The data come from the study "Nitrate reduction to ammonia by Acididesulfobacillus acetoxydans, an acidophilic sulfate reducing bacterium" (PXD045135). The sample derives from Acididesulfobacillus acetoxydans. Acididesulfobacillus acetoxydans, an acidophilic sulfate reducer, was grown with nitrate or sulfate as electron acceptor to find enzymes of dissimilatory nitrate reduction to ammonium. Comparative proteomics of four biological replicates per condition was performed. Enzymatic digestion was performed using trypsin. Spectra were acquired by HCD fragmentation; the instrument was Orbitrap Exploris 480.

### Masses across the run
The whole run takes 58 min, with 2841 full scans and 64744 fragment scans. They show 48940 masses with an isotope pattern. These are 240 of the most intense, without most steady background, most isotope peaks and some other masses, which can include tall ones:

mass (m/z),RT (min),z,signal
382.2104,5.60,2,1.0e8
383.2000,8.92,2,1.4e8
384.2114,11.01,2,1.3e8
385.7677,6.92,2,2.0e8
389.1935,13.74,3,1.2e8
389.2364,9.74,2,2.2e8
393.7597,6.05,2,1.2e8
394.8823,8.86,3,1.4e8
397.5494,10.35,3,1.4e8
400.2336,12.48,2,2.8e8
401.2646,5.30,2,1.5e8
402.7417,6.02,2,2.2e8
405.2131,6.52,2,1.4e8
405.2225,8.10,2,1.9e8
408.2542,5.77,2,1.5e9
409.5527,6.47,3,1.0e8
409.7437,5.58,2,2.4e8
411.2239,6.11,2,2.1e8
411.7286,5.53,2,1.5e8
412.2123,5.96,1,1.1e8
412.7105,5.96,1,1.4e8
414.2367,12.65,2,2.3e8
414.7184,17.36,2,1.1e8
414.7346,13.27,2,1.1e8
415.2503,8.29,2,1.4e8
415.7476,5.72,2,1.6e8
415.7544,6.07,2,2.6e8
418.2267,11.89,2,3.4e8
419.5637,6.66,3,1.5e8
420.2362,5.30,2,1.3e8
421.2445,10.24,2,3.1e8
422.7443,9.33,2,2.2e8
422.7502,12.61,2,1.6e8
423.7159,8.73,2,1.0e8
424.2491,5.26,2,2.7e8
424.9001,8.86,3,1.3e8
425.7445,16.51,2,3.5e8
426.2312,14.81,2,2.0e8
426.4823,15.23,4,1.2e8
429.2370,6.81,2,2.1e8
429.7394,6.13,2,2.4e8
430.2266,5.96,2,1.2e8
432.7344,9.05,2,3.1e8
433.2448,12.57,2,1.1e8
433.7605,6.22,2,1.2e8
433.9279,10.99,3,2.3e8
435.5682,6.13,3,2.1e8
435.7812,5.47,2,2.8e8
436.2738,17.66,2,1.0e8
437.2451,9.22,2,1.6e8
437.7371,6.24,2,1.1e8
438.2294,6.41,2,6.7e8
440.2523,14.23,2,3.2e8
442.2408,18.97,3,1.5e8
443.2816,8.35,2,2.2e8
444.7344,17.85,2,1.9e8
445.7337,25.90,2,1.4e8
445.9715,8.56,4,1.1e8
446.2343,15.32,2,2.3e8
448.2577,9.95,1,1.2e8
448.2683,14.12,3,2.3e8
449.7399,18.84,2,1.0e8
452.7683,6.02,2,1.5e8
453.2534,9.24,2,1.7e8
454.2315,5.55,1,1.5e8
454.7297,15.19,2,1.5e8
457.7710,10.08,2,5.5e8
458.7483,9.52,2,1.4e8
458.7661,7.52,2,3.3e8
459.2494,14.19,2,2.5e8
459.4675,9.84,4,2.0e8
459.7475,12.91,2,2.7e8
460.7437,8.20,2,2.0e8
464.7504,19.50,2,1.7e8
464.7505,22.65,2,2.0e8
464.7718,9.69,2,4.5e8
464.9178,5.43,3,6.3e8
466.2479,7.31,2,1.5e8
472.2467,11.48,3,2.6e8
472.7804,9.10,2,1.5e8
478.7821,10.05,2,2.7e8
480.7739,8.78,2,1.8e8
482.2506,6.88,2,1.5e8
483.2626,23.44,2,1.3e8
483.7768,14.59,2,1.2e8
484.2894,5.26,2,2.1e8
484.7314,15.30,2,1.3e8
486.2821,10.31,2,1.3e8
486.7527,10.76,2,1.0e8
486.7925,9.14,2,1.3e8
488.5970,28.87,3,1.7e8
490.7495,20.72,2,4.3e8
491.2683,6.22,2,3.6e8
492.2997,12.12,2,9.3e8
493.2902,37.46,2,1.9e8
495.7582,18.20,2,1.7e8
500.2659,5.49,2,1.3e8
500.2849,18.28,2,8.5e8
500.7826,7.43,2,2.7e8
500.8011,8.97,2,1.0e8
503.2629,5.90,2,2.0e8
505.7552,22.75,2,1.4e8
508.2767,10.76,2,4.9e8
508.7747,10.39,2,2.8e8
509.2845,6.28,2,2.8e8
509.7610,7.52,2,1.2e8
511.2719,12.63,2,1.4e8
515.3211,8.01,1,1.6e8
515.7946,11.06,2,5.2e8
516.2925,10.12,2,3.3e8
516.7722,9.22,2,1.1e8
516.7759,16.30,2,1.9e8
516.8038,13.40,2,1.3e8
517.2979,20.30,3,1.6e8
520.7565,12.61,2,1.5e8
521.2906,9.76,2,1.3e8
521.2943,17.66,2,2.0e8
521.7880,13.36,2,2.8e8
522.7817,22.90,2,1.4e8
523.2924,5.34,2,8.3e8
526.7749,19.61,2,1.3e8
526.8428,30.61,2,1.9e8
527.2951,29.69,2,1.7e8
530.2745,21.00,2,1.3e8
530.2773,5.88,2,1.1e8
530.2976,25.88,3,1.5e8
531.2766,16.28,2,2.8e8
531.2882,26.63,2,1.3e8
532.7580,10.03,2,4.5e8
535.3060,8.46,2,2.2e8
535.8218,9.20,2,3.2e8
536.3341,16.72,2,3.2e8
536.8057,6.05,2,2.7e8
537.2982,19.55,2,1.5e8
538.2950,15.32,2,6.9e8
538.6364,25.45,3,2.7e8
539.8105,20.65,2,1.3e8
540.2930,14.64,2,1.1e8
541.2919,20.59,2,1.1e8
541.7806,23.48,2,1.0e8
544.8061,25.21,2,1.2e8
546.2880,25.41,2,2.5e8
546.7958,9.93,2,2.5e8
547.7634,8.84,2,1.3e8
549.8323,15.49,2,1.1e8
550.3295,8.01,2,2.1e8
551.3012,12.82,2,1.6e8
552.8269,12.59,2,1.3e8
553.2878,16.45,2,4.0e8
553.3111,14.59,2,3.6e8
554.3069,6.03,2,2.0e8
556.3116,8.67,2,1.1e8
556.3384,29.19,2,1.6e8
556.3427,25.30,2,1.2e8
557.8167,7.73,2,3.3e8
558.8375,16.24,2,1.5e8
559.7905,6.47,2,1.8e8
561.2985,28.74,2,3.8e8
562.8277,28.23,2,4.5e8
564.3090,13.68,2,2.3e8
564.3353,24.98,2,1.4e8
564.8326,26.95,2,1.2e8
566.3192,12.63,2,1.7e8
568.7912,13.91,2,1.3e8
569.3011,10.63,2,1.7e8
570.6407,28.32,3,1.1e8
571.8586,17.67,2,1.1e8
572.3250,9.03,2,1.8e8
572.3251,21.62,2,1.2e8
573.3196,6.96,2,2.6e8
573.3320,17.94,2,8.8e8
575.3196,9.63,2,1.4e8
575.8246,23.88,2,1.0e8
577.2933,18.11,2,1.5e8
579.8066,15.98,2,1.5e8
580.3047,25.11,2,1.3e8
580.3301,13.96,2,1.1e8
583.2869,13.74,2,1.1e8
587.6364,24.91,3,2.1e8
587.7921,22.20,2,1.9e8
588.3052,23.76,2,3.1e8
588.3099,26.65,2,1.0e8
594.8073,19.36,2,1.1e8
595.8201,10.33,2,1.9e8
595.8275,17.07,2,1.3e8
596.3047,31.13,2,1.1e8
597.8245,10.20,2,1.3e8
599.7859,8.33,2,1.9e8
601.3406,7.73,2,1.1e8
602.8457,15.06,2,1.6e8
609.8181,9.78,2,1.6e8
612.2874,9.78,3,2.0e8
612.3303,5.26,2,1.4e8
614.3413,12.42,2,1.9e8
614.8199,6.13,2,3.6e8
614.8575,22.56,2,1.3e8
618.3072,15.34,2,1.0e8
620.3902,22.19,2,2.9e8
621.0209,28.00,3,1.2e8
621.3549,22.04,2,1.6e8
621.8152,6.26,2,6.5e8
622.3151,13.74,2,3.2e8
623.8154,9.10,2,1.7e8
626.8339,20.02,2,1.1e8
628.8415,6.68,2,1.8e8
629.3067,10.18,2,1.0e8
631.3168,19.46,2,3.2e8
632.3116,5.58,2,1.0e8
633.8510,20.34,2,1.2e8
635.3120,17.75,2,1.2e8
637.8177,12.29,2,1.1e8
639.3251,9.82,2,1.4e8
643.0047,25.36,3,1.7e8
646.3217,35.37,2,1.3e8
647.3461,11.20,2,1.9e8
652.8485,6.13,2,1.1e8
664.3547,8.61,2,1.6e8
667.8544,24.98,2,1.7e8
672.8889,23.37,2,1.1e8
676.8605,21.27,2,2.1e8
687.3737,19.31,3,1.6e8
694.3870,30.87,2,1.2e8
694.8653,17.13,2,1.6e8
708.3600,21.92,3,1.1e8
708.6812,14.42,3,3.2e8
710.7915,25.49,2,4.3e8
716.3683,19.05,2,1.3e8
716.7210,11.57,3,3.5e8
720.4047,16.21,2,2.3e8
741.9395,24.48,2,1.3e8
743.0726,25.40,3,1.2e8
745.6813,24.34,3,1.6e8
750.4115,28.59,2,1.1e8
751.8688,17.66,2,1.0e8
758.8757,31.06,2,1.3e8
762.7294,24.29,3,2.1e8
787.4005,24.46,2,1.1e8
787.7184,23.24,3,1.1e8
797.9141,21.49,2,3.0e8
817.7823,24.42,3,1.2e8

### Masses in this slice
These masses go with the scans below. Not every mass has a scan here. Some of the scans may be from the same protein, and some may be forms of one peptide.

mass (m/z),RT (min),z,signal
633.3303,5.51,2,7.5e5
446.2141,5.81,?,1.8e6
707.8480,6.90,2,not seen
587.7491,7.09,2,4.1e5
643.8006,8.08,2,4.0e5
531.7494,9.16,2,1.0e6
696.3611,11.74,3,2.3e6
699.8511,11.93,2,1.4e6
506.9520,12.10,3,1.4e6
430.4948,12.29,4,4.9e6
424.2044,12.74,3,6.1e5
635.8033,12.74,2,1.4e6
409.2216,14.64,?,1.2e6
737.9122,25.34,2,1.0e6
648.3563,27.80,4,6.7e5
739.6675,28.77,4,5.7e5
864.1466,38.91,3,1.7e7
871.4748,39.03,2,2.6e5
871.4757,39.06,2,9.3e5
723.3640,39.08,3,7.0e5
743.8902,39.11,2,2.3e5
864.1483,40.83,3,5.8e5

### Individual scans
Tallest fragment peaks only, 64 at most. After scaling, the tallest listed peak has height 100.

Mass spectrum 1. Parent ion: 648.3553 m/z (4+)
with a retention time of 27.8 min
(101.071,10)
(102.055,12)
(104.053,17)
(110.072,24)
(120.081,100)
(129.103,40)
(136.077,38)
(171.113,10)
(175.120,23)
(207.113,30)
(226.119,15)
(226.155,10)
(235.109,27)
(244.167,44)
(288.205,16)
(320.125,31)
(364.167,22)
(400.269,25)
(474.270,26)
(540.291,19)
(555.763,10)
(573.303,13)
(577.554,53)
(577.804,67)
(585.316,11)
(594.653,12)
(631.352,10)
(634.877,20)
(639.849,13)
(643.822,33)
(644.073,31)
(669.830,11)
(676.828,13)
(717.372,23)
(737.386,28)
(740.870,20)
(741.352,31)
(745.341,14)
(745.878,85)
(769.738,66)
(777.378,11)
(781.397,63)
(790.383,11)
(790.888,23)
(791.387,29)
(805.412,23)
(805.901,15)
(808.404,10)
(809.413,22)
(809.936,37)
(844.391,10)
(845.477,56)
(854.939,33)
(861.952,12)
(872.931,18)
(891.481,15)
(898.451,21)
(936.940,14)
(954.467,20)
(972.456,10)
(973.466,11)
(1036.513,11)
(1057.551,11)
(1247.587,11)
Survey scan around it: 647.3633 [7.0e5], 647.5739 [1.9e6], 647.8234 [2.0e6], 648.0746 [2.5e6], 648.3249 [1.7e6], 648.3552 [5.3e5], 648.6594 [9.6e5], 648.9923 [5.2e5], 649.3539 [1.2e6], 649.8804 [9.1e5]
Shortlist:
1. LGLPPGGYILGTIHRAENTDDPKR | very likely, 90%
Protein: UDP-N-acetylglucosamine 2-epimerase (Non-hydrolysing) (DEACI_0260, A0A8S0WKV1)
Labelled peaks: 102.06 immonium E, 110.07 immonium H, 136.08 immonium Y, 171.11 b2, 175.12 y1, 400.27 y3, 577.55 y21^4, 577.80 y21^4 isotope, 669.83 y11^2, 717.37 y12-H2O^2, 737.39 y20^3, 769.74 y21^3, 805.41 y14^2, 861.95 y15^2

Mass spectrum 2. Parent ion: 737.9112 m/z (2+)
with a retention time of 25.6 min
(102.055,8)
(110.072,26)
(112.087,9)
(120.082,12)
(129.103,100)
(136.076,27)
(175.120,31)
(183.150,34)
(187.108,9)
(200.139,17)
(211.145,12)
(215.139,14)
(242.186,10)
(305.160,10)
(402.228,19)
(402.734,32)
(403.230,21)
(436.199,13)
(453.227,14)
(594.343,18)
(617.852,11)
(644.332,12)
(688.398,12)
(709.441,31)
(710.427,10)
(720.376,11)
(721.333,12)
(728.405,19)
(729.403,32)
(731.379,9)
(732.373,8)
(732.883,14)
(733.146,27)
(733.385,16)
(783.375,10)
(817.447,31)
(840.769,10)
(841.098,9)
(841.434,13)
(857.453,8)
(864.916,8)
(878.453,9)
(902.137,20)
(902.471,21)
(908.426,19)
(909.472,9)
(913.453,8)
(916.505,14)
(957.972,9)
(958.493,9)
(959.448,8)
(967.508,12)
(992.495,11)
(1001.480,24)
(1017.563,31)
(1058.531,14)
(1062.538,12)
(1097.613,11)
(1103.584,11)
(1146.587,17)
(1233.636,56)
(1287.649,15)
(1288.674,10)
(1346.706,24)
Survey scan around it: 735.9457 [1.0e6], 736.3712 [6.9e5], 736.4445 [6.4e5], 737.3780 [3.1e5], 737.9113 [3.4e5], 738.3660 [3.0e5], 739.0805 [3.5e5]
Shortlist:
1. KLSETVEAEILSR | near certain, 99%
Protein: Formiminotransferase-cyclodeaminase protein (DEACI_0866, A0A8S0WLW6)
Labelled peaks: 102.06 immonium E, 112.09 immonium R-NH3, 175.12 y1, 242.19 b2, 688.40 y6, 729.40 parent-NH3^2, 817.45 y7, 841.43 b8-NH3, 916.51 y8, 1017.56 y9, 1146.59 y10, 1233.64 y11, 1346.71 y12

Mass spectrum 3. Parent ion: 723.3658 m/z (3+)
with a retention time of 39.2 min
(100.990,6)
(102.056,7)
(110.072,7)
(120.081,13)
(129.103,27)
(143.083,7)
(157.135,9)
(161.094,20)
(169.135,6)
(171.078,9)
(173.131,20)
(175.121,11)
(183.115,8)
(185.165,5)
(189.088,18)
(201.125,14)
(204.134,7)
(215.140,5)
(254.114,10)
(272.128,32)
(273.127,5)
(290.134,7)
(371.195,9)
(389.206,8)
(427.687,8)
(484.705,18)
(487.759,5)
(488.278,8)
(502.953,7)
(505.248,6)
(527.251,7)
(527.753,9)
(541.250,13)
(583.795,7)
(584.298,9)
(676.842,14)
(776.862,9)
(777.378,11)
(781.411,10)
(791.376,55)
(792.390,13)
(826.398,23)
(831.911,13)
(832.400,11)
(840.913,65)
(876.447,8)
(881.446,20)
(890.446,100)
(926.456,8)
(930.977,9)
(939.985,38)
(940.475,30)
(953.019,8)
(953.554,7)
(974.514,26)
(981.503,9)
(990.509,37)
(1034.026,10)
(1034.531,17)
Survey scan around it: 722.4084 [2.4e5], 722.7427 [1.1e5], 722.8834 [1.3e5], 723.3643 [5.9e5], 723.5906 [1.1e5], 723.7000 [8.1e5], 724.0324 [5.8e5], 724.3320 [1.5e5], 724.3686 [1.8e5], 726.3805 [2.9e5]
Shortlist:
1. TSTVVVGGDNLLPFLHFEGK with a calcium ion in place of two protons (+37.947 Da) (unlocalised) | toss-up, 40%
Protein: CO dehydrogenase/acetyl-CoA synthase delta subunit (DEACI_1301, A0A8S0Y3A1), if the peptide is right
Labelled peaks: 102.06 immonium E, 110.07 immonium H, 120.08 immonium F, 129.10 y1-H2O, 161.09 a2, 171.08 b2-H2O, 173.13 int(TV-CO), 183.12 int(TV-H2O), 189.09 b2, 201.13 int(TV), 204.13 y2, 272.13 b3-H2O, 290.13 b3, 371.20 b4-H2O, 389.21 b4, 487.76 y8^2, 488.28 b5, 791.38 y14^2, 831.91 y15-H2O^2, 832.40 y15-NH3^2, 840.91 y15^2, 881.45 y16-H2O^2, 890.45 y16^2, 930.98 y17-H2O^2, 939.99 y17^2, 974.51 y8, 981.50 y18-H2O^2, 990.51 y18^2, 1034.03 y19^2, 1034.53 y19^2 isotope

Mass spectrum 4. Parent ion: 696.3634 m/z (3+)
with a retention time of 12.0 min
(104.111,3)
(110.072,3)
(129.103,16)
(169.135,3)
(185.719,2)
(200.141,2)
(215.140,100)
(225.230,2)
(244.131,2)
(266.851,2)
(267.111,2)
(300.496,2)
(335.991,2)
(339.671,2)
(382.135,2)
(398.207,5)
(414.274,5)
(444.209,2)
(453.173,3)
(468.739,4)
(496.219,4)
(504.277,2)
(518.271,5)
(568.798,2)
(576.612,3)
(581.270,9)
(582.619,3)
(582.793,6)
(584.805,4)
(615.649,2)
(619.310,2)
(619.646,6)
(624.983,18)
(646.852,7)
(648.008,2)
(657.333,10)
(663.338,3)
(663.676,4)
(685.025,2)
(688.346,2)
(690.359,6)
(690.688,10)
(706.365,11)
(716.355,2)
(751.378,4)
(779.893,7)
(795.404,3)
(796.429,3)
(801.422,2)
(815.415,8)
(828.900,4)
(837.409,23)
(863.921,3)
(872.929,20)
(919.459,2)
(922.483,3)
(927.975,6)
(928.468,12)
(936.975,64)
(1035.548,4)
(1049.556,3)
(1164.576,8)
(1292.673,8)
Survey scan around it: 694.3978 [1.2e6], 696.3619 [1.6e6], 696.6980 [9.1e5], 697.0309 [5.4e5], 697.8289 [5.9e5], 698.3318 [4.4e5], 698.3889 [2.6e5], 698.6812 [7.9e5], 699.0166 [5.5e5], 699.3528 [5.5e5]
Shortlist:
1. KDHDRVANVEKHEDAKPV | near certain, 99%
Protein: Uncharacterized protein (DEACI_0712, A0A8S0VVS4)
Labelled peaks: 110.07 immonium H, 200.14 int(AK), 215.14 y2, 244.13 b2, 267.11 int(HE), 382.14 int(HED), 398.21 y7^2, 414.27 y4, 444.21 int(EDAK), 453.17 int(HEDA), 468.74 b8^2, 496.22 b4, 518.27 b9^2, 582.79 b10^2, 646.85 b11^2, 690.36 parent-H2O^3, 690.69 parent-NH3^3, 706.37 b12-H2O^2, 779.89 b13^2, 795.40 y7, 796.43 y14^2, 828.90 b14-NH3^2, 837.41 b14^2, 863.92 b15-H2O^2, 872.93 b15^2, 922.48 y16^2, 927.98 b16-H2O^2, 928.47 b16-NH3^2, 936.98 b16^2, 1035.55 b9, 1164.58 b10, 1292.67 b11

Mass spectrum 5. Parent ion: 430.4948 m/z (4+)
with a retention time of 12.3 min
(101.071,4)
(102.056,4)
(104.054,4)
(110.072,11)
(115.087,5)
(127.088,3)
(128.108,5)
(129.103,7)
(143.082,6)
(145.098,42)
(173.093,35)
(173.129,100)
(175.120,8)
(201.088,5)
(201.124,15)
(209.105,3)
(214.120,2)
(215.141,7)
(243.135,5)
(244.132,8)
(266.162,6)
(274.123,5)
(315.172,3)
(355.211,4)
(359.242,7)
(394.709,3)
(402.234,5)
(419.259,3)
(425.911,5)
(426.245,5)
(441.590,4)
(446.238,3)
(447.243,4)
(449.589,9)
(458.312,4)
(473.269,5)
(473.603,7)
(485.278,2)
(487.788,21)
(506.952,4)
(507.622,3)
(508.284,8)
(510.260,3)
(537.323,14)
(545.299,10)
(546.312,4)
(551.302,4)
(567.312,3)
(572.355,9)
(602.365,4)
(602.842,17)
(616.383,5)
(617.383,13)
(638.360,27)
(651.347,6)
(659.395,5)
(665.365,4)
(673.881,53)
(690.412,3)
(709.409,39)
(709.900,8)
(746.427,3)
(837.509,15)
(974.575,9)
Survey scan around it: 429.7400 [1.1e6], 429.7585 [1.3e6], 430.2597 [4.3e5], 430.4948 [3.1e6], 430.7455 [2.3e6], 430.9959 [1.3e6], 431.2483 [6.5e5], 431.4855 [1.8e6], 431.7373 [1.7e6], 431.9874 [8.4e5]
Shortlist:
1. SITAAAMVHKHNVIAR | near certain, 99%
Protein: CO dehydrogenase/acetyl-CoA synthase delta subunit (DEACI_1301, A0A8S0Y3A1)
Labelled peaks: 104.05 immonium M, 110.07 immonium H, 115.09 int(AA-CO), 143.08 int(AA), 145.10 int(TA-CO), 173.09 int(TA), 173.13 a2, 175.12 y1, 201.12 b2, 214.12 int(NV), 215.14 int(IT), 244.13 int(TAA), 266.16 int(HK), 274.12 int(AAM), 355.21 y6^2, 359.24 y3, 402.23 y10^3, 419.26 y7^2, 425.91 y11^3, 426.25 y11^3 isotope, 449.59 y12^3, 458.31 y4, 473.27 y13^3, 473.60 y13^3 isotope, 487.79 y8^2, 506.95 y14^3, 537.32 y9^2, 572.36 y5, 602.84 y10^2, 638.36 y11^2, 665.37 y12-NH3^2, 673.88 y12^2, 709.41 y6, 837.51 y7, 974.58 y8

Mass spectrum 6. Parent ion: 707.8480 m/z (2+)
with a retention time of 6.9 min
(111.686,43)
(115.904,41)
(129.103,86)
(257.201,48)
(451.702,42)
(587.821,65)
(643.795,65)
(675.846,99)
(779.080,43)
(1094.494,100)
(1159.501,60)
Shortlist:
1. KKYAAM[Oxidation]EAEMAR | toss-up, 40%
2. KKYAAMEAEM[Oxidation]AR | long shot, 20%
Protein: Formiminotransferase-cyclodeaminase protein (DEACI_0866, A0A8S0WLW6), if the peptide is right
Labelled peaks, taking the likeliest candidate: 257.20 b2, 643.80 y11^2, 675.85 parent-CH4SO^2, 1094.49 y10-CH4SO

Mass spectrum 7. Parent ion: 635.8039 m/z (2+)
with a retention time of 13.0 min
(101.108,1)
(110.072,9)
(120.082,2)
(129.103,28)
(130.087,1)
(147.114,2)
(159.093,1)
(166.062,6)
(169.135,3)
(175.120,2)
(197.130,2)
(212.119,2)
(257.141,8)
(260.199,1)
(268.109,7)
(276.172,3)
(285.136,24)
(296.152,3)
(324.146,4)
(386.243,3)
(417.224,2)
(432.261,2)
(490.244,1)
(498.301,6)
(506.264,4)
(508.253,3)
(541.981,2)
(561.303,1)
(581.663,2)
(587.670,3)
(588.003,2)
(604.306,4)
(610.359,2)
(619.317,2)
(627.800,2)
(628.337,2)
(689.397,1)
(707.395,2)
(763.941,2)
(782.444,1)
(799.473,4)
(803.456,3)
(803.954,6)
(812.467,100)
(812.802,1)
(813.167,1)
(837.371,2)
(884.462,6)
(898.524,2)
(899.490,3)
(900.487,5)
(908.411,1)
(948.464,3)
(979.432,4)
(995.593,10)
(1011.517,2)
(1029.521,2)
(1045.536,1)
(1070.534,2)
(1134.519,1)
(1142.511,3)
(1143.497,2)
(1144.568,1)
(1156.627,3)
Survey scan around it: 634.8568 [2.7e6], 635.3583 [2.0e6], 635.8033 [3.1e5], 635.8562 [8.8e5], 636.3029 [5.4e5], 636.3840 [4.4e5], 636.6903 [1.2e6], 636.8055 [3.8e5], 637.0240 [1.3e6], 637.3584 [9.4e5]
Shortlist:
1. KYAAMEAEMAR | very likely, 90%
Protein: Formiminotransferase-cyclodeaminase protein (DEACI_0866, A0A8S0WLW6)
Labelled peaks: 101.11 a1, 175.12 y1, 417.22 b4-NH3, 837.37 y7, 908.41 y8, 979.43 y9, 1142.51 y10

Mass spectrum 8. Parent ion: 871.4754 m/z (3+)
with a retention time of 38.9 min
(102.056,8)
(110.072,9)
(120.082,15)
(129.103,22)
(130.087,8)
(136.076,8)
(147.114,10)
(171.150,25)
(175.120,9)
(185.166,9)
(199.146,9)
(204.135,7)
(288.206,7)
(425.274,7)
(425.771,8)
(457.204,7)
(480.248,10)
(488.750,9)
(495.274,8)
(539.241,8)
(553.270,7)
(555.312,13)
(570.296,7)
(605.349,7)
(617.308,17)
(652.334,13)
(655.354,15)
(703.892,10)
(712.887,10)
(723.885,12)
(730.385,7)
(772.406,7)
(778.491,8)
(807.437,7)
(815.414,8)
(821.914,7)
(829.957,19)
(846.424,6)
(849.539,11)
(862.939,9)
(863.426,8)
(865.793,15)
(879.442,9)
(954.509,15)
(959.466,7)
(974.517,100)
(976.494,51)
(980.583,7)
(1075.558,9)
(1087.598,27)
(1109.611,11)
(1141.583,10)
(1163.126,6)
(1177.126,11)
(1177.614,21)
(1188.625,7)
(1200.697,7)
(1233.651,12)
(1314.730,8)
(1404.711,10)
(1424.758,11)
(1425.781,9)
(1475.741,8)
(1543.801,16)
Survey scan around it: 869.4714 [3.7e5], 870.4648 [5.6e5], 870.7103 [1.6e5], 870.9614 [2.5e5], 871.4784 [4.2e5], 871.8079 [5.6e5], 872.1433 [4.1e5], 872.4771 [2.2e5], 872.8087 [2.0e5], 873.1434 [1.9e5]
Shortlist:
1. VVNRPVIAMEVTDIVPPWNEAIK plus a sodium ion in place of a proton (+21.982 Da), site not determined | very likely, 90%
Protein: CO dehydrogenase/acetyl-CoA synthase delta subunit (DEACI_1301, A0A8S0Y3A1)
Labelled peaks: 102.06 immonium E, 129.10 y1-H2O, 130.09 y1-NH3, 147.11 y1, 171.15 a2, 199.15 b2, 425.27 b8^2, 488.75 y8^2, 555.31 b10^2, 652.33 y11^2, 703.89 b13-H2O^2, 712.89 b13^2, 778.49 b7, 849.54 b8, 865.79 parent-NH3^3, 879.44 y7, 959.47 y8-NH3, 974.52 y17^2, 976.49 y8, 980.58 b9, 1075.56 y9, 1109.61 b10, 1141.58 b20^2, 1177.13 b21^2, 1188.63 y10, 1233.65 b22^2, 1404.71 y12, 1424.76 b13

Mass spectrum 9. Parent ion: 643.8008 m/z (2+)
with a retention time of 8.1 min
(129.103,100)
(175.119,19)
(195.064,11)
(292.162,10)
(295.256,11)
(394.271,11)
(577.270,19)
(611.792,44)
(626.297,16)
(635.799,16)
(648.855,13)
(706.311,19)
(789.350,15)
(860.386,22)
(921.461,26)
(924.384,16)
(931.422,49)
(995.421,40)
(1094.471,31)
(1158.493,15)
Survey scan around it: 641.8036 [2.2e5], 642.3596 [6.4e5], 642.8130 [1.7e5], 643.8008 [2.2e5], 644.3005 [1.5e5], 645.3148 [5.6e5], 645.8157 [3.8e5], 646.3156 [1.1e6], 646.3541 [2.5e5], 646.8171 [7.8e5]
Compared with scan 7, this peptide measures about 15.99 Da heavier. The peaks in common include scan 7's y1. Shifted by that mass: scan 7's y8 to 924.38, y9 to 995.42, y10 to 1158.49.
Shortlist:
1. KYAAM[Oxidation]EAEMAR | near certain, 98%
Protein: Formiminotransferase-cyclodeaminase protein (DEACI_0866, A0A8S0WLW6)
Labelled peaks: 175.12 y1, 292.16 b2, 577.27 y5, 611.79 parent-CH4SO^2, 706.31 y6, 789.35 y7-CH4SO, 860.39 y8-CH4SO, 924.38 y8, 931.42 y9-CH4SO, 995.42 y9, 1094.47 b10-H2O, 1158.49 y10

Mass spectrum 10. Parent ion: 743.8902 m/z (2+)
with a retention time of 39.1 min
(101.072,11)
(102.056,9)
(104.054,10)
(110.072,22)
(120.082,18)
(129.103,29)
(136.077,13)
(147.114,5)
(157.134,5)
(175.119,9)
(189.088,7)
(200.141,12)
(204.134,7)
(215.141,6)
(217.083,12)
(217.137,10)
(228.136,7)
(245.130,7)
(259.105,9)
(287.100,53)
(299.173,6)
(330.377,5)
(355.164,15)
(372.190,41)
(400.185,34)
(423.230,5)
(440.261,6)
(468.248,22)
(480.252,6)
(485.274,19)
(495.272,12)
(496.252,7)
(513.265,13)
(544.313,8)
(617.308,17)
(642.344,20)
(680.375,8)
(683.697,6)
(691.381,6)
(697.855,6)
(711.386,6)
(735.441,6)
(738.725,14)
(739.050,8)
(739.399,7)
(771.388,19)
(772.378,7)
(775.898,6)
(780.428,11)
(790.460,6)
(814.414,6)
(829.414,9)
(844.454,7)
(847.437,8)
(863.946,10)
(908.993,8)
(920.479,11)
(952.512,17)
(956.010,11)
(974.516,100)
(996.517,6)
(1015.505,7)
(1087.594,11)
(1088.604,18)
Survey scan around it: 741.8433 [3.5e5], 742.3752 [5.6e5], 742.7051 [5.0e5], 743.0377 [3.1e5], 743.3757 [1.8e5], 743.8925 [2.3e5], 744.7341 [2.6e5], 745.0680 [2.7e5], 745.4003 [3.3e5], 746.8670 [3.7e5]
Shortlist:
1. GDNLLPFLHFEGK | near certain, 99%
Protein: CO dehydrogenase/acetyl-CoA synthase delta subunit (DEACI_1301, A0A8S0Y3A1)
Labelled peaks: 102.06 immonium E, 110.07 immonium H, 120.08 immonium F, 129.10 y1-H2O, 147.11 y1, 204.13 y2, 259.11 a3, 287.10 b3, 372.19 a4, 400.19 b4, 480.25 y4, 485.27 a5, 495.27 int(PFLH), 513.27 b5, 617.31 y5, 642.34 int(PFLHF), 771.39 int(PFLHFE), 974.52 y8, 1087.59 y9

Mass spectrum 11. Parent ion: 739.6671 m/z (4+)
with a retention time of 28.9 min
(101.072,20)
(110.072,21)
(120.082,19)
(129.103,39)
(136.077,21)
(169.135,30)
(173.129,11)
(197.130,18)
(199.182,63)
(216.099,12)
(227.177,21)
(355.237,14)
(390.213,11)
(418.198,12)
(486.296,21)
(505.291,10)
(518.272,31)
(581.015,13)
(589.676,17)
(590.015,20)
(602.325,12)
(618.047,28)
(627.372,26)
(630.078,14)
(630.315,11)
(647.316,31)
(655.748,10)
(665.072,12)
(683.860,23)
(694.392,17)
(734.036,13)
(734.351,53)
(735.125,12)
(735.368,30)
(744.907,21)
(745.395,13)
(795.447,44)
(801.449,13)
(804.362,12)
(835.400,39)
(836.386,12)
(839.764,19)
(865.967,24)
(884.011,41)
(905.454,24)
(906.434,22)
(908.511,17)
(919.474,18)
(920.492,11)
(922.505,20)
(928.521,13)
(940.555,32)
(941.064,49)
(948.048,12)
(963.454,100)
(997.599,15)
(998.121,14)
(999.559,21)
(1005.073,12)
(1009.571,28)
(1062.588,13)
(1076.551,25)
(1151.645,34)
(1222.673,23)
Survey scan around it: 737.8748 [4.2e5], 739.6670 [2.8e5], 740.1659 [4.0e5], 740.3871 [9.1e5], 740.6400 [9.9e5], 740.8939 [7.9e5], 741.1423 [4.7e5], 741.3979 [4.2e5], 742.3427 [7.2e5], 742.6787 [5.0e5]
Shortlist:
1. PVTLVKERFPSKVGEVILGATSEQGGTR | very likely, 90%
Protein: CO dehydrogenase/acetyl-CoA synthase delta subunit (DEACI_1301, A0A8S0Y3A1)
Labelled peaks: 101.07 immonium Q, 120.08 immonium F, 169.14 a2, 197.13 b2, 216.10 int(GGT), 390.21 y4, 418.20 y8^2, 518.27 y5, 589.68 b16^3, 590.02 b16^3 isotope, 627.37 b17^3, 647.32 y6, 665.07 b18^3, 734.35 y7, 835.40 y8, 884.01 b16^2, 906.43 y9, 920.49 y26^3, 940.56 b17^2, 941.06 b17^2 isotope, 963.45 y10, 1076.55 y11
Probably mixed in: IIQSPYDGTSDKAFNVAAATITAHPEIK, charge 4, m/z 740.39; its peaks: 227.18 b2, 355.24 b3, 486.30 y4, 694.39 y6, 795.45 y7, 1009.57 y9, 1151.65 y11

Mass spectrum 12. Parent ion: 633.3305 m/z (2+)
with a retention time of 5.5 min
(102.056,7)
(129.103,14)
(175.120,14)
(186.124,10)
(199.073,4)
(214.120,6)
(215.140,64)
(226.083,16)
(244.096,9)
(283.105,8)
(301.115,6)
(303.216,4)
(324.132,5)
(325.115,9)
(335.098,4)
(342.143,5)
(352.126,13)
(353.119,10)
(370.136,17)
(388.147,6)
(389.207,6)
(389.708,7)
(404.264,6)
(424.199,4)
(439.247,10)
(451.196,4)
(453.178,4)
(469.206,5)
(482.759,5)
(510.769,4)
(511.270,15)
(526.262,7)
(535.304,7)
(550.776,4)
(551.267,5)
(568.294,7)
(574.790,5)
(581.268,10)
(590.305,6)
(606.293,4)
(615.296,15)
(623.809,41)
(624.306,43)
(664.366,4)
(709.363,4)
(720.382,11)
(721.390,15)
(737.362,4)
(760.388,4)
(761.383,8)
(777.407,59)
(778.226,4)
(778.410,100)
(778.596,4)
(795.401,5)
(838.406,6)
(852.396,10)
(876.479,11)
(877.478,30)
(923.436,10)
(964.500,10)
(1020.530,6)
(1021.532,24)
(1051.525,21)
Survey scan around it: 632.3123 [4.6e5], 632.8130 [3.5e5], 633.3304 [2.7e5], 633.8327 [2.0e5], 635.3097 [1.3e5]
Compared with scan 4, the neutral mass is about 821.42 Da lighter. Recurring here: scan 4's y2 and y7. Moved by the same mass, divided by the ion's charge: scan 4's b9 to 214.12 (b2 here), b16^2 to 526.26 (b9^2 here).
Shortlist:
1. NVEKHEDAKPV | near certain, 99%
Protein: Uncharacterized protein (DEACI_0712, A0A8S0VVS4)
Labelled peaks: 102.06 immonium E, 186.12 a2, 214.12 b2, 215.14 y2, 389.21 y7-H2O^2, 526.26 b9^2, 574.79 b10^2, 590.31 b5-H2O, 709.36 a6, 737.36 b6, 777.41 y7-H2O, 795.40 y7, 852.40 b7, 923.44 b8, 1051.53 b9

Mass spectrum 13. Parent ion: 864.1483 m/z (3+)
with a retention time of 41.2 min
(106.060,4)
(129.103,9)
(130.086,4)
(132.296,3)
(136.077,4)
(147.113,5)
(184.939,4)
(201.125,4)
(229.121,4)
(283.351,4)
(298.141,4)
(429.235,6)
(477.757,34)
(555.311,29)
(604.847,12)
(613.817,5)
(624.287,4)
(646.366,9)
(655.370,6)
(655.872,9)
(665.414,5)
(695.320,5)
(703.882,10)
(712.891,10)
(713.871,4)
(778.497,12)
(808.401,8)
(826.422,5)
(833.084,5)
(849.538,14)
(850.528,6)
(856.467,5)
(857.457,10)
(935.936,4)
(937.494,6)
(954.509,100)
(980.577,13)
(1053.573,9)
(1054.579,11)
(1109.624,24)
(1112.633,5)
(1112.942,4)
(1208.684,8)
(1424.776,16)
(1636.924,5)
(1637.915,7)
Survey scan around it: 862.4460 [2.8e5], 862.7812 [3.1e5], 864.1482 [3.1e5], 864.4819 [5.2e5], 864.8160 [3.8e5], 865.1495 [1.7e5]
Against scan 8, the neutral mass is about 21.98 Da lighter. The peaks in common include scan 8's b7, b8, b9, b10, b10^2, b13, b13^2 and y1. Shifted by that mass, divided by the ion's charge: that scan's y7 to 857.46, y8 to 954.51, y8^2 to 477.76, y9 to 1053.57.
Shortlist:
1. VVNRPVIAMEVTDIVPPWNEAIK | near certain, 99%
Protein: CO dehydrogenase/acetyl-CoA synthase delta subunit (DEACI_1301, A0A8S0Y3A1)
Labelled peaks: 129.10 y1-H2O, 130.09 y1-NH3, 147.11 y1, 201.13 int(VT), 229.12 int(EV), 429.24 y7^2, 477.76 y8^2, 555.31 b10^2, 604.85 b11^2, 646.37 b12-H2O^2, 655.37 b12^2, 665.41 b6, 695.32 int(PPWNEA), 703.88 b13-H2O^2, 712.89 b13^2, 778.50 b7, 849.54 b8, 857.46 y7, 937.49 y8-NH3, 954.51 y8, 980.58 b9, 1053.57 y9, 1054.58 y9 isotope, 1109.62 b10, 1208.68 b11, 1424.78 b13, 1636.92 b15, 1637.92 b15 isotope

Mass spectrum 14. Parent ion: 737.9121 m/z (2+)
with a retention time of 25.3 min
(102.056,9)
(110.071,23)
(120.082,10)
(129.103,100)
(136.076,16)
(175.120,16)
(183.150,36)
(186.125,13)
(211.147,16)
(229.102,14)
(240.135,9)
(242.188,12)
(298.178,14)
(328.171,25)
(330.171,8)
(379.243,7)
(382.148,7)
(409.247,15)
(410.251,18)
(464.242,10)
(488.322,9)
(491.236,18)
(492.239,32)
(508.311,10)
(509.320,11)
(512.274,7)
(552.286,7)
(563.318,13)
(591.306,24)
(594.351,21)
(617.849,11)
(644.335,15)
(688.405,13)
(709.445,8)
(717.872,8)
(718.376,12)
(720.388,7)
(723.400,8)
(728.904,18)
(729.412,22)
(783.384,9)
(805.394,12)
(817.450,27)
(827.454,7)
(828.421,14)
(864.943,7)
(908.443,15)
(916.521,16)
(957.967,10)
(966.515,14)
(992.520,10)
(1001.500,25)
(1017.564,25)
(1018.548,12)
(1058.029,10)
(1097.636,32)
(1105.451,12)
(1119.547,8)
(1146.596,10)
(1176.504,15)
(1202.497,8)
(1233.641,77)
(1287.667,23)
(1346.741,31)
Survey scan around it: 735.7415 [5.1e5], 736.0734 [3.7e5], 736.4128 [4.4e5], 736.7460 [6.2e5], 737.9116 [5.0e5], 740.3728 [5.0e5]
Same precursor as scan 2 and at about the same time. The peaks in common include scan 2's b2, y1, y6, y7, y8, y9, y10 and y11.
Shortlist:
1. KLSETVEAEILSR | near certain, 99%
Protein: Formiminotransferase-cyclodeaminase protein (DEACI_0866, A0A8S0WLW6)
Labelled peaks: 102.06 immonium E, 175.12 y1, 242.19 b2, 330.17 int(LSE), 488.32 y4, 688.41 y6, 728.90 parent-H2O^2, 729.41 parent-H2O^2 isotope, 817.45 y7, 916.52 y8, 1017.56 y9, 1146.60 y10, 1233.64 y11, 1346.74 y12

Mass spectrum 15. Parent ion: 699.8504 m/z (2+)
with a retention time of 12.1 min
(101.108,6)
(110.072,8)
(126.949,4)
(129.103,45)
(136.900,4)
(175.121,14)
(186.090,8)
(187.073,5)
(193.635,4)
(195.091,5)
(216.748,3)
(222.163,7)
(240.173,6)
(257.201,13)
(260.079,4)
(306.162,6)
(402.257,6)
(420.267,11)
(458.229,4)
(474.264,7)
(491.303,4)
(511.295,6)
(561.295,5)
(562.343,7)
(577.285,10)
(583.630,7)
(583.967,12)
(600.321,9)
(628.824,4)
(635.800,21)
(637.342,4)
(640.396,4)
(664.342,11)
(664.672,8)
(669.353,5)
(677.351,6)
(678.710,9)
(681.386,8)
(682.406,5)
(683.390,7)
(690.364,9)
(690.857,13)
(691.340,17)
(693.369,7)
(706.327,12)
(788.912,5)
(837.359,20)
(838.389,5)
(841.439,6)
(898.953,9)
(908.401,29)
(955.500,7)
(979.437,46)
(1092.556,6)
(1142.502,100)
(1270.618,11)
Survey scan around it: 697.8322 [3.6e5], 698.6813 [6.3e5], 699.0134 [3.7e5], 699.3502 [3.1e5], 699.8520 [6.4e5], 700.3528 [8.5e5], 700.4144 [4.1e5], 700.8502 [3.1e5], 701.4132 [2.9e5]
Relative to scan 7, the neutral mass is about 128.09 Da heavier. The peaks in common include that scan's y1, y7, y8, y9 and y10.
Shortlist:
1. KKYAAMEAEMAR | near certain, 99%
Protein: Formiminotransferase-cyclodeaminase protein (DEACI_0866, A0A8S0WLW6)
Labelled peaks: 101.11 a1, 175.12 y1, 240.17 b2-NH3, 257.20 b2, 402.26 b3-H2O, 420.27 b3, 474.26 b4-NH3, 491.30 b4, 562.34 b5, 577.29 y5, 635.80 y11^2, 690.86 parent-H2O^2, 691.34 parent-NH3^2, 693.37 b6, 706.33 y6, 837.36 y7, 908.40 y8, 979.44 y9, 1142.50 y10, 1270.62 y11

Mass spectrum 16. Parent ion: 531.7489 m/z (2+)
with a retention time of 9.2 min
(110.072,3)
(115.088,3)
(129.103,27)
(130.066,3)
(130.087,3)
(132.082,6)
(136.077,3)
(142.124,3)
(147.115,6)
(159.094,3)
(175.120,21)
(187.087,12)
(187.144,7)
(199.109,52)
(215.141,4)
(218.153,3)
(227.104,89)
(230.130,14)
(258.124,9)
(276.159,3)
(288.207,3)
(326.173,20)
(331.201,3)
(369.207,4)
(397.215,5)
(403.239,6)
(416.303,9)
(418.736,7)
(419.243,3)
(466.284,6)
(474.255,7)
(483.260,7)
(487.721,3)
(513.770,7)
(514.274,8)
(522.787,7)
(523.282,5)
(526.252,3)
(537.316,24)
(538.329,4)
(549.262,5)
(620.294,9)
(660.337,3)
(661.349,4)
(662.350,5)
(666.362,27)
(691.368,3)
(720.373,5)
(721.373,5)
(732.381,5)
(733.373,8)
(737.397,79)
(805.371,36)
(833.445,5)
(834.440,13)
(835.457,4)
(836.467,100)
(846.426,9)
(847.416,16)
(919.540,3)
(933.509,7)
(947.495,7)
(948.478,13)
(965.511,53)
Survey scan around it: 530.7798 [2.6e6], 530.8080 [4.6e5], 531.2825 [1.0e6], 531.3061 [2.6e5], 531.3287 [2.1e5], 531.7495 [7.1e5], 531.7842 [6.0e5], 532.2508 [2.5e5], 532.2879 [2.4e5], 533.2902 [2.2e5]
Shortlist:
1. AWGQASDEAK | very likely, 90%
Protein: Transposase (DEACI_1239, A0A8S0X6D7)
Labelled peaks: 129.10 y1-H2O, 130.09 y1-NH3, 147.12 y1, 159.09 immonium W, 218.15 y2, 230.13 a2, 258.12 b2, 487.72 y9-NH3^2, 549.26 y5, 620.29 y6, 805.37 y8

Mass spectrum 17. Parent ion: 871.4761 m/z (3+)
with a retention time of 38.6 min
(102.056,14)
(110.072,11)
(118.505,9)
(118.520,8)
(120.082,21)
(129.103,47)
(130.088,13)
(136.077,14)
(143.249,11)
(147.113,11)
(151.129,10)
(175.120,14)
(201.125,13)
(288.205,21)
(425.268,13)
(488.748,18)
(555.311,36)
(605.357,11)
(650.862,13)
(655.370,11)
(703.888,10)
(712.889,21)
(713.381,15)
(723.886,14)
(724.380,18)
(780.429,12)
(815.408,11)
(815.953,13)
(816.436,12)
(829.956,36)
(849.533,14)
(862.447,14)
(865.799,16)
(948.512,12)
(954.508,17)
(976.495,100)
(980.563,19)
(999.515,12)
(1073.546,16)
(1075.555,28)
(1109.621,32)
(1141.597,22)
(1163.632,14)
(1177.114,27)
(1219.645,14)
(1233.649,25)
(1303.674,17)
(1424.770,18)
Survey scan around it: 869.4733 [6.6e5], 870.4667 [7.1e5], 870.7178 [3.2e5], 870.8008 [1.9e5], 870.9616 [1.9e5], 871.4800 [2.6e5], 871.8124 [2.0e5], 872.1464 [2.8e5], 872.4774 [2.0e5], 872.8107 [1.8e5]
Shortlist:
1. VVNRPVIAMEVTDIVPPWNEAIK with a sodium ion in place of a proton (+21.982 Da); the site is not settled | toss-up, 40%
Protein: CO dehydrogenase/acetyl-CoA synthase delta subunit (DEACI_1301, A0A8S0Y3A1), if the peptide is right
Labelled peaks: 102.06 immonium E, 129.10 y1-H2O, 130.09 y1-NH3, 147.11 y1, 201.13 int(VT), 425.27 b8^2, 488.75 y8^2, 555.31 b10^2, 655.37 b12^2, 703.89 b13-H2O^2, 712.89 b13^2, 849.53 b8, 865.80 parent-NH3^3, 976.50 y8, 980.56 b9, 1075.56 y9, 1109.62 b10, 1141.60 b20^2, 1177.11 b21^2, 1233.65 b22^2, 1303.67 y11, 1424.77 b13

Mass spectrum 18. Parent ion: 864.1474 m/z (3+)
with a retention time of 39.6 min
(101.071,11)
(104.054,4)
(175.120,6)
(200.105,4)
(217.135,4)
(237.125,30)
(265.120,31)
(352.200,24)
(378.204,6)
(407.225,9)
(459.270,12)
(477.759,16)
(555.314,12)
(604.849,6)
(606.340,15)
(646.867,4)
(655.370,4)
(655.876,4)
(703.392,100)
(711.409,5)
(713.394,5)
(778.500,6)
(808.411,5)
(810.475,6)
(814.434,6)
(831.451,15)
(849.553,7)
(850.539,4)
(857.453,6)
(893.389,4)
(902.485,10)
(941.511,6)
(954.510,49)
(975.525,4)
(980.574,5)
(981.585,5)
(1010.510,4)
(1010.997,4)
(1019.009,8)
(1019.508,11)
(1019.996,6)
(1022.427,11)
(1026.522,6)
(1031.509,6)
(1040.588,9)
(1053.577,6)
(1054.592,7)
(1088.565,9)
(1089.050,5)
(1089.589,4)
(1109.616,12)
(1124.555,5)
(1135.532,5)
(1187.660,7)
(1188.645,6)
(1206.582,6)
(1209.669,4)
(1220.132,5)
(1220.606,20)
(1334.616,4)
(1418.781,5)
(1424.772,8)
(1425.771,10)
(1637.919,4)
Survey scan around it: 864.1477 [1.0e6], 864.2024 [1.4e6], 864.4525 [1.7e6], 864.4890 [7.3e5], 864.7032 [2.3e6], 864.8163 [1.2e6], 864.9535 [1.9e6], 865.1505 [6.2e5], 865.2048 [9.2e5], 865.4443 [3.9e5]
Same precursor as scan 13, but 2 min earlier. The peaks in common include that scan's b10^2, b11^2, b12^2, b13, y7, y8, y8^2 and y9.
Shortlist:
1. VVNRPVIAMEVTDIVPPWNEAIK | very likely, 90%
Protein: CO dehydrogenase/acetyl-CoA synthase delta subunit (DEACI_1301, A0A8S0Y3A1)
Labelled peaks: 104.05 immonium M, 477.76 y8^2, 555.31 b10^2, 604.85 b11^2, 646.87 b12-NH3^2, 655.37 b12^2, 655.88 b12^2 isotope, 778.50 b7, 857.45 y7, 954.51 y8, 980.57 b9, 981.59 b9 isotope, 1053.58 y9, 1109.62 b10, 1424.77 b13, 1425.77 b13 isotope
Probably mixed in: TYLPGLSKDIVMVPLMHDSPDELAQPFGQVR, charge 4, m/z 864.20; its peaks: 175.12 y1, 265.12 b2, 378.20 b3, 459.27 y4, 606.34 y5, 703.39 y6, 831.45 y7, 902.49 y8, 975.53 b9

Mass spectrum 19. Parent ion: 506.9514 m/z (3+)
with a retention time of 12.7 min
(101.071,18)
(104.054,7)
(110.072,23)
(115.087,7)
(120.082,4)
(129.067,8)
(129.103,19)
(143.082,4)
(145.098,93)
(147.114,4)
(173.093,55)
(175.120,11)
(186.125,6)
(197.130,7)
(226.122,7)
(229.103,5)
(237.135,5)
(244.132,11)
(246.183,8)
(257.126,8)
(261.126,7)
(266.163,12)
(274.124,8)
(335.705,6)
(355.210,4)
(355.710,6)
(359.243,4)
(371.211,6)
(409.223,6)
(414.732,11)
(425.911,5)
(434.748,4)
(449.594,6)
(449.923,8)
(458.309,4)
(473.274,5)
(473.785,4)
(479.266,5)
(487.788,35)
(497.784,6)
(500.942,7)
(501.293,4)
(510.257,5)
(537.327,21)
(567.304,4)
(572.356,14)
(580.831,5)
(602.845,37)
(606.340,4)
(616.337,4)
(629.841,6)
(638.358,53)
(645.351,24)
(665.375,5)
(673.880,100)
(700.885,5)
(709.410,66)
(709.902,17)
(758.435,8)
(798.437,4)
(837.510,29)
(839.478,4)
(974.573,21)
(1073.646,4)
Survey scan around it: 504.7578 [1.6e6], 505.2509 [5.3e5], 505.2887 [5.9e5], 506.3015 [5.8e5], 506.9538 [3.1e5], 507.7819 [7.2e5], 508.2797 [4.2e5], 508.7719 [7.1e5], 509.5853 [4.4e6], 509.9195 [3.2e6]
Compared with scan 5, the neutral mass is about 200.12 Da lighter. Shared peaks include scan 5's y8, y8^2, y9^2, y10^2, y11^2, y11^3, y12^2 and y12^3.
Shortlist:
1. TAAAMVHKHNVIAR | near certain, 99%
Protein: CO dehydrogenase/acetyl-CoA synthase delta subunit (DEACI_1301, A0A8S0Y3A1)
Labelled peaks: 104.05 immonium M, 110.07 immonium H, 115.09 int(AA-CO), 143.08 int(AA), 145.10 a2, 173.09 b2, 175.12 y1, 226.12 b3-H2O, 237.14 int(VH), 244.13 b3, 266.16 int(HK), 274.12 int(AAM), 355.21 y6^2, 359.24 y3, 425.91 y11^3, 449.59 y12^3, 458.31 y4, 487.79 y8^2, 500.94 parent-H2O^3, 537.33 y9^2, 572.36 y5, 602.85 y10^2, 629.84 y11-NH3^2, 638.36 y11^2, 665.38 y12-NH3^2, 673.88 y12^2, 700.89 y13-NH3^2, 709.41 y6, 837.51 y7, 974.57 y8, 1073.65 y9

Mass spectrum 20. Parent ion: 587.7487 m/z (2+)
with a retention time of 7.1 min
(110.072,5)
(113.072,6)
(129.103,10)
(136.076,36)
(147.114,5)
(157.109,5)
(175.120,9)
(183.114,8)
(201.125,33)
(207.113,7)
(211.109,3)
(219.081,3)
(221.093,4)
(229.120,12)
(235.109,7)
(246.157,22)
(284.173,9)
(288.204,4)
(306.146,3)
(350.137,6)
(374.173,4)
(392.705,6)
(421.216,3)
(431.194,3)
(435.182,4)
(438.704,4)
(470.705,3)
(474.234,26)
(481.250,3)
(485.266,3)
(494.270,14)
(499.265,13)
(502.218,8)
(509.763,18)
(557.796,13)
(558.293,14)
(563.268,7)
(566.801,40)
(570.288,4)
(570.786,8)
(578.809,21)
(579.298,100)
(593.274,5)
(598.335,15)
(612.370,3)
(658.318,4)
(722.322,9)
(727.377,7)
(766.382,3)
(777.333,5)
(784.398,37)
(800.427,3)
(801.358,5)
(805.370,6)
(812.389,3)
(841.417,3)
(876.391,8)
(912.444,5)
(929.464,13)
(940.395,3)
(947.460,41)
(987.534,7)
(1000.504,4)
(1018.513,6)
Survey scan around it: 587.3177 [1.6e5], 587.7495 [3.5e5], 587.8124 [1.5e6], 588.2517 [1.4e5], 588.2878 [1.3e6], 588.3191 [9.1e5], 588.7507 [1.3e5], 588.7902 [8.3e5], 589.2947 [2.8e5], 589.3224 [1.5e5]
Shortlist:
1. YAAM[Oxidation]EAEM[Oxidation]AR | near certain, 99%
Protein: Formiminotransferase-cyclodeaminase protein (DEACI_0866, A0A8S0WLW6)
Labelled peaks: 136.08 immonium Y, 157.11 y1-H2O, 175.12 y1, 207.11 a2, 235.11 b2, 246.16 y2, 306.15 b3, 435.18 y7^2, 438.70 y8-CH4SO^2, 470.71 y8^2, 593.27 y5, 658.32 y6-CH4SO, 722.32 y6, 876.39 y8-CH4SO, 940.40 y8
Probably mixed in: EVYGEVSQHK, charge 2, m/z 588.29; its peaks: 147.11 y1, 229.12 b2, 284.17 y2, 499.27 y4, 598.34 y5, 727.38 y6, 784.40 y7, 947.46 y8

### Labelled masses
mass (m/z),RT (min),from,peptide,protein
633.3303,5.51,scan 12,NVEKHEDAKPV,Uncharacterized protein (A0A8S0VVS4)
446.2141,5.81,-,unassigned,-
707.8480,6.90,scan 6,KKYAAM[Oxidation]EAEMAR (only a guess),"Formiminotransferase-cyclodeaminase protein (A0A8S0WLW6), if the peptide is right"
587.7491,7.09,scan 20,YAAM[Oxidation]EAEM[Oxidation]AR,Formiminotransferase-cyclodeaminase protein (A0A8S0WLW6)
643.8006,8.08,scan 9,KYAAM[Oxidation]EAEMAR,Formiminotransferase-cyclodeaminase protein (A0A8S0WLW6)
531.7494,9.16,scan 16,AWGQASDEAK,Transposase (A0A8S0X6D7)
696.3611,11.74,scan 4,KDHDRVANVEKHEDAKPV,Uncharacterized protein (A0A8S0VVS4)
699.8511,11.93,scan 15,KKYAAMEAEMAR,Formiminotransferase-cyclodeaminase protein (A0A8S0WLW6)
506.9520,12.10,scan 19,TAAAMVHKHNVIAR,CO dehydrogenase/acetyl-CoA synthase delta subunit (A0A8S0Y3A1)
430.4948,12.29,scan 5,SITAAAMVHKHNVIAR,CO dehydrogenase/acetyl-CoA synthase delta subunit (A0A8S0Y3A1)
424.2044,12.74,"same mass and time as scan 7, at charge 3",KYAAMEAEMAR,Formiminotransferase-cyclodeaminase protein (A0A8S0WLW6)
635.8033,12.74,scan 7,KYAAMEAEMAR,Formiminotransferase-cyclodeaminase protein (A0A8S0WLW6)
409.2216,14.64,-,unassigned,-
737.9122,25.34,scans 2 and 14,KLSETVEAEILSR,Formiminotransferase-cyclodeaminase protein (A0A8S0WLW6)
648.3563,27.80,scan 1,LGLPPGGYILGTIHRAENTDDPKR,UDP-N-acetylglucosamine 2-epimerase (Non-hydrolysing) (A0A8S0WKV1)
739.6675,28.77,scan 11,PVTLVKERFPSKVGEVILGATSEQGGTR,CO dehydrogenase/acetyl-CoA synthase delta subunit (A0A8S0Y3A1)
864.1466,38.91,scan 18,VVNRPVIAMEVTDIVPPWNEAIK,CO dehydrogenase/acetyl-CoA synthase delta subunit (A0A8S0Y3A1)
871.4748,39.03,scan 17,"VVNRPVIAMEVTDIVPPWNEAIK plus a sodium ion in place of a proton (+21.982 Da), site not determined (only a guess)","CO dehydrogenase/acetyl-CoA synthase delta subunit (A0A8S0Y3A1), if the peptide is right"
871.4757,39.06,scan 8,"VVNRPVIAMEVTDIVPPWNEAIK and a sodium ion in place of a proton (+21.982 Da), position not fixed by the fragments",CO dehydrogenase/acetyl-CoA synthase delta subunit (A0A8S0Y3A1)
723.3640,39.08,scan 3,TSTVVVGGDNLLPFLHFEGK with a calcium ion in place of two protons (+37.947 Da); the site is not settled (only a guess),"CO dehydrogenase/acetyl-CoA synthase delta subunit (A0A8S0Y3A1), if the peptide is right"
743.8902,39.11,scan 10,GDNLLPFLHFEGK,CO dehydrogenase/acetyl-CoA synthase delta subunit (A0A8S0Y3A1)
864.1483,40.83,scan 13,VVNRPVIAMEVTDIVPPWNEAIK,CO dehydrogenase/acetyl-CoA synthase delta subunit (A0A8S0Y3A1)

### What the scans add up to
- Scans 2, 7, 9, 14, 15 and 20: 4 peptides of Formiminotransferase-cyclodeaminase protein (DEACI_0866, A0A8S0WLW6). These scans cover residues 49-60 and 194-206 of its 208 residues. Scan 6 may belong here too.
- Scans 4 and 12: 2 peptides of Uncharacterized protein (DEACI_0712, A0A8S0VVS4). These scans cover residues 198-215 of its 215 residues.
- Scans 5, 8, 10, 11, 13, 18 and 19: 5 peptides of CO dehydrogenase/acetyl-CoA synthase delta subunit (DEACI_1301, A0A8S0Y3A1). These scans cover residues 2-29, 37-72 and 171-186 of its 324 residues. Scans 3 and 17 may belong here too.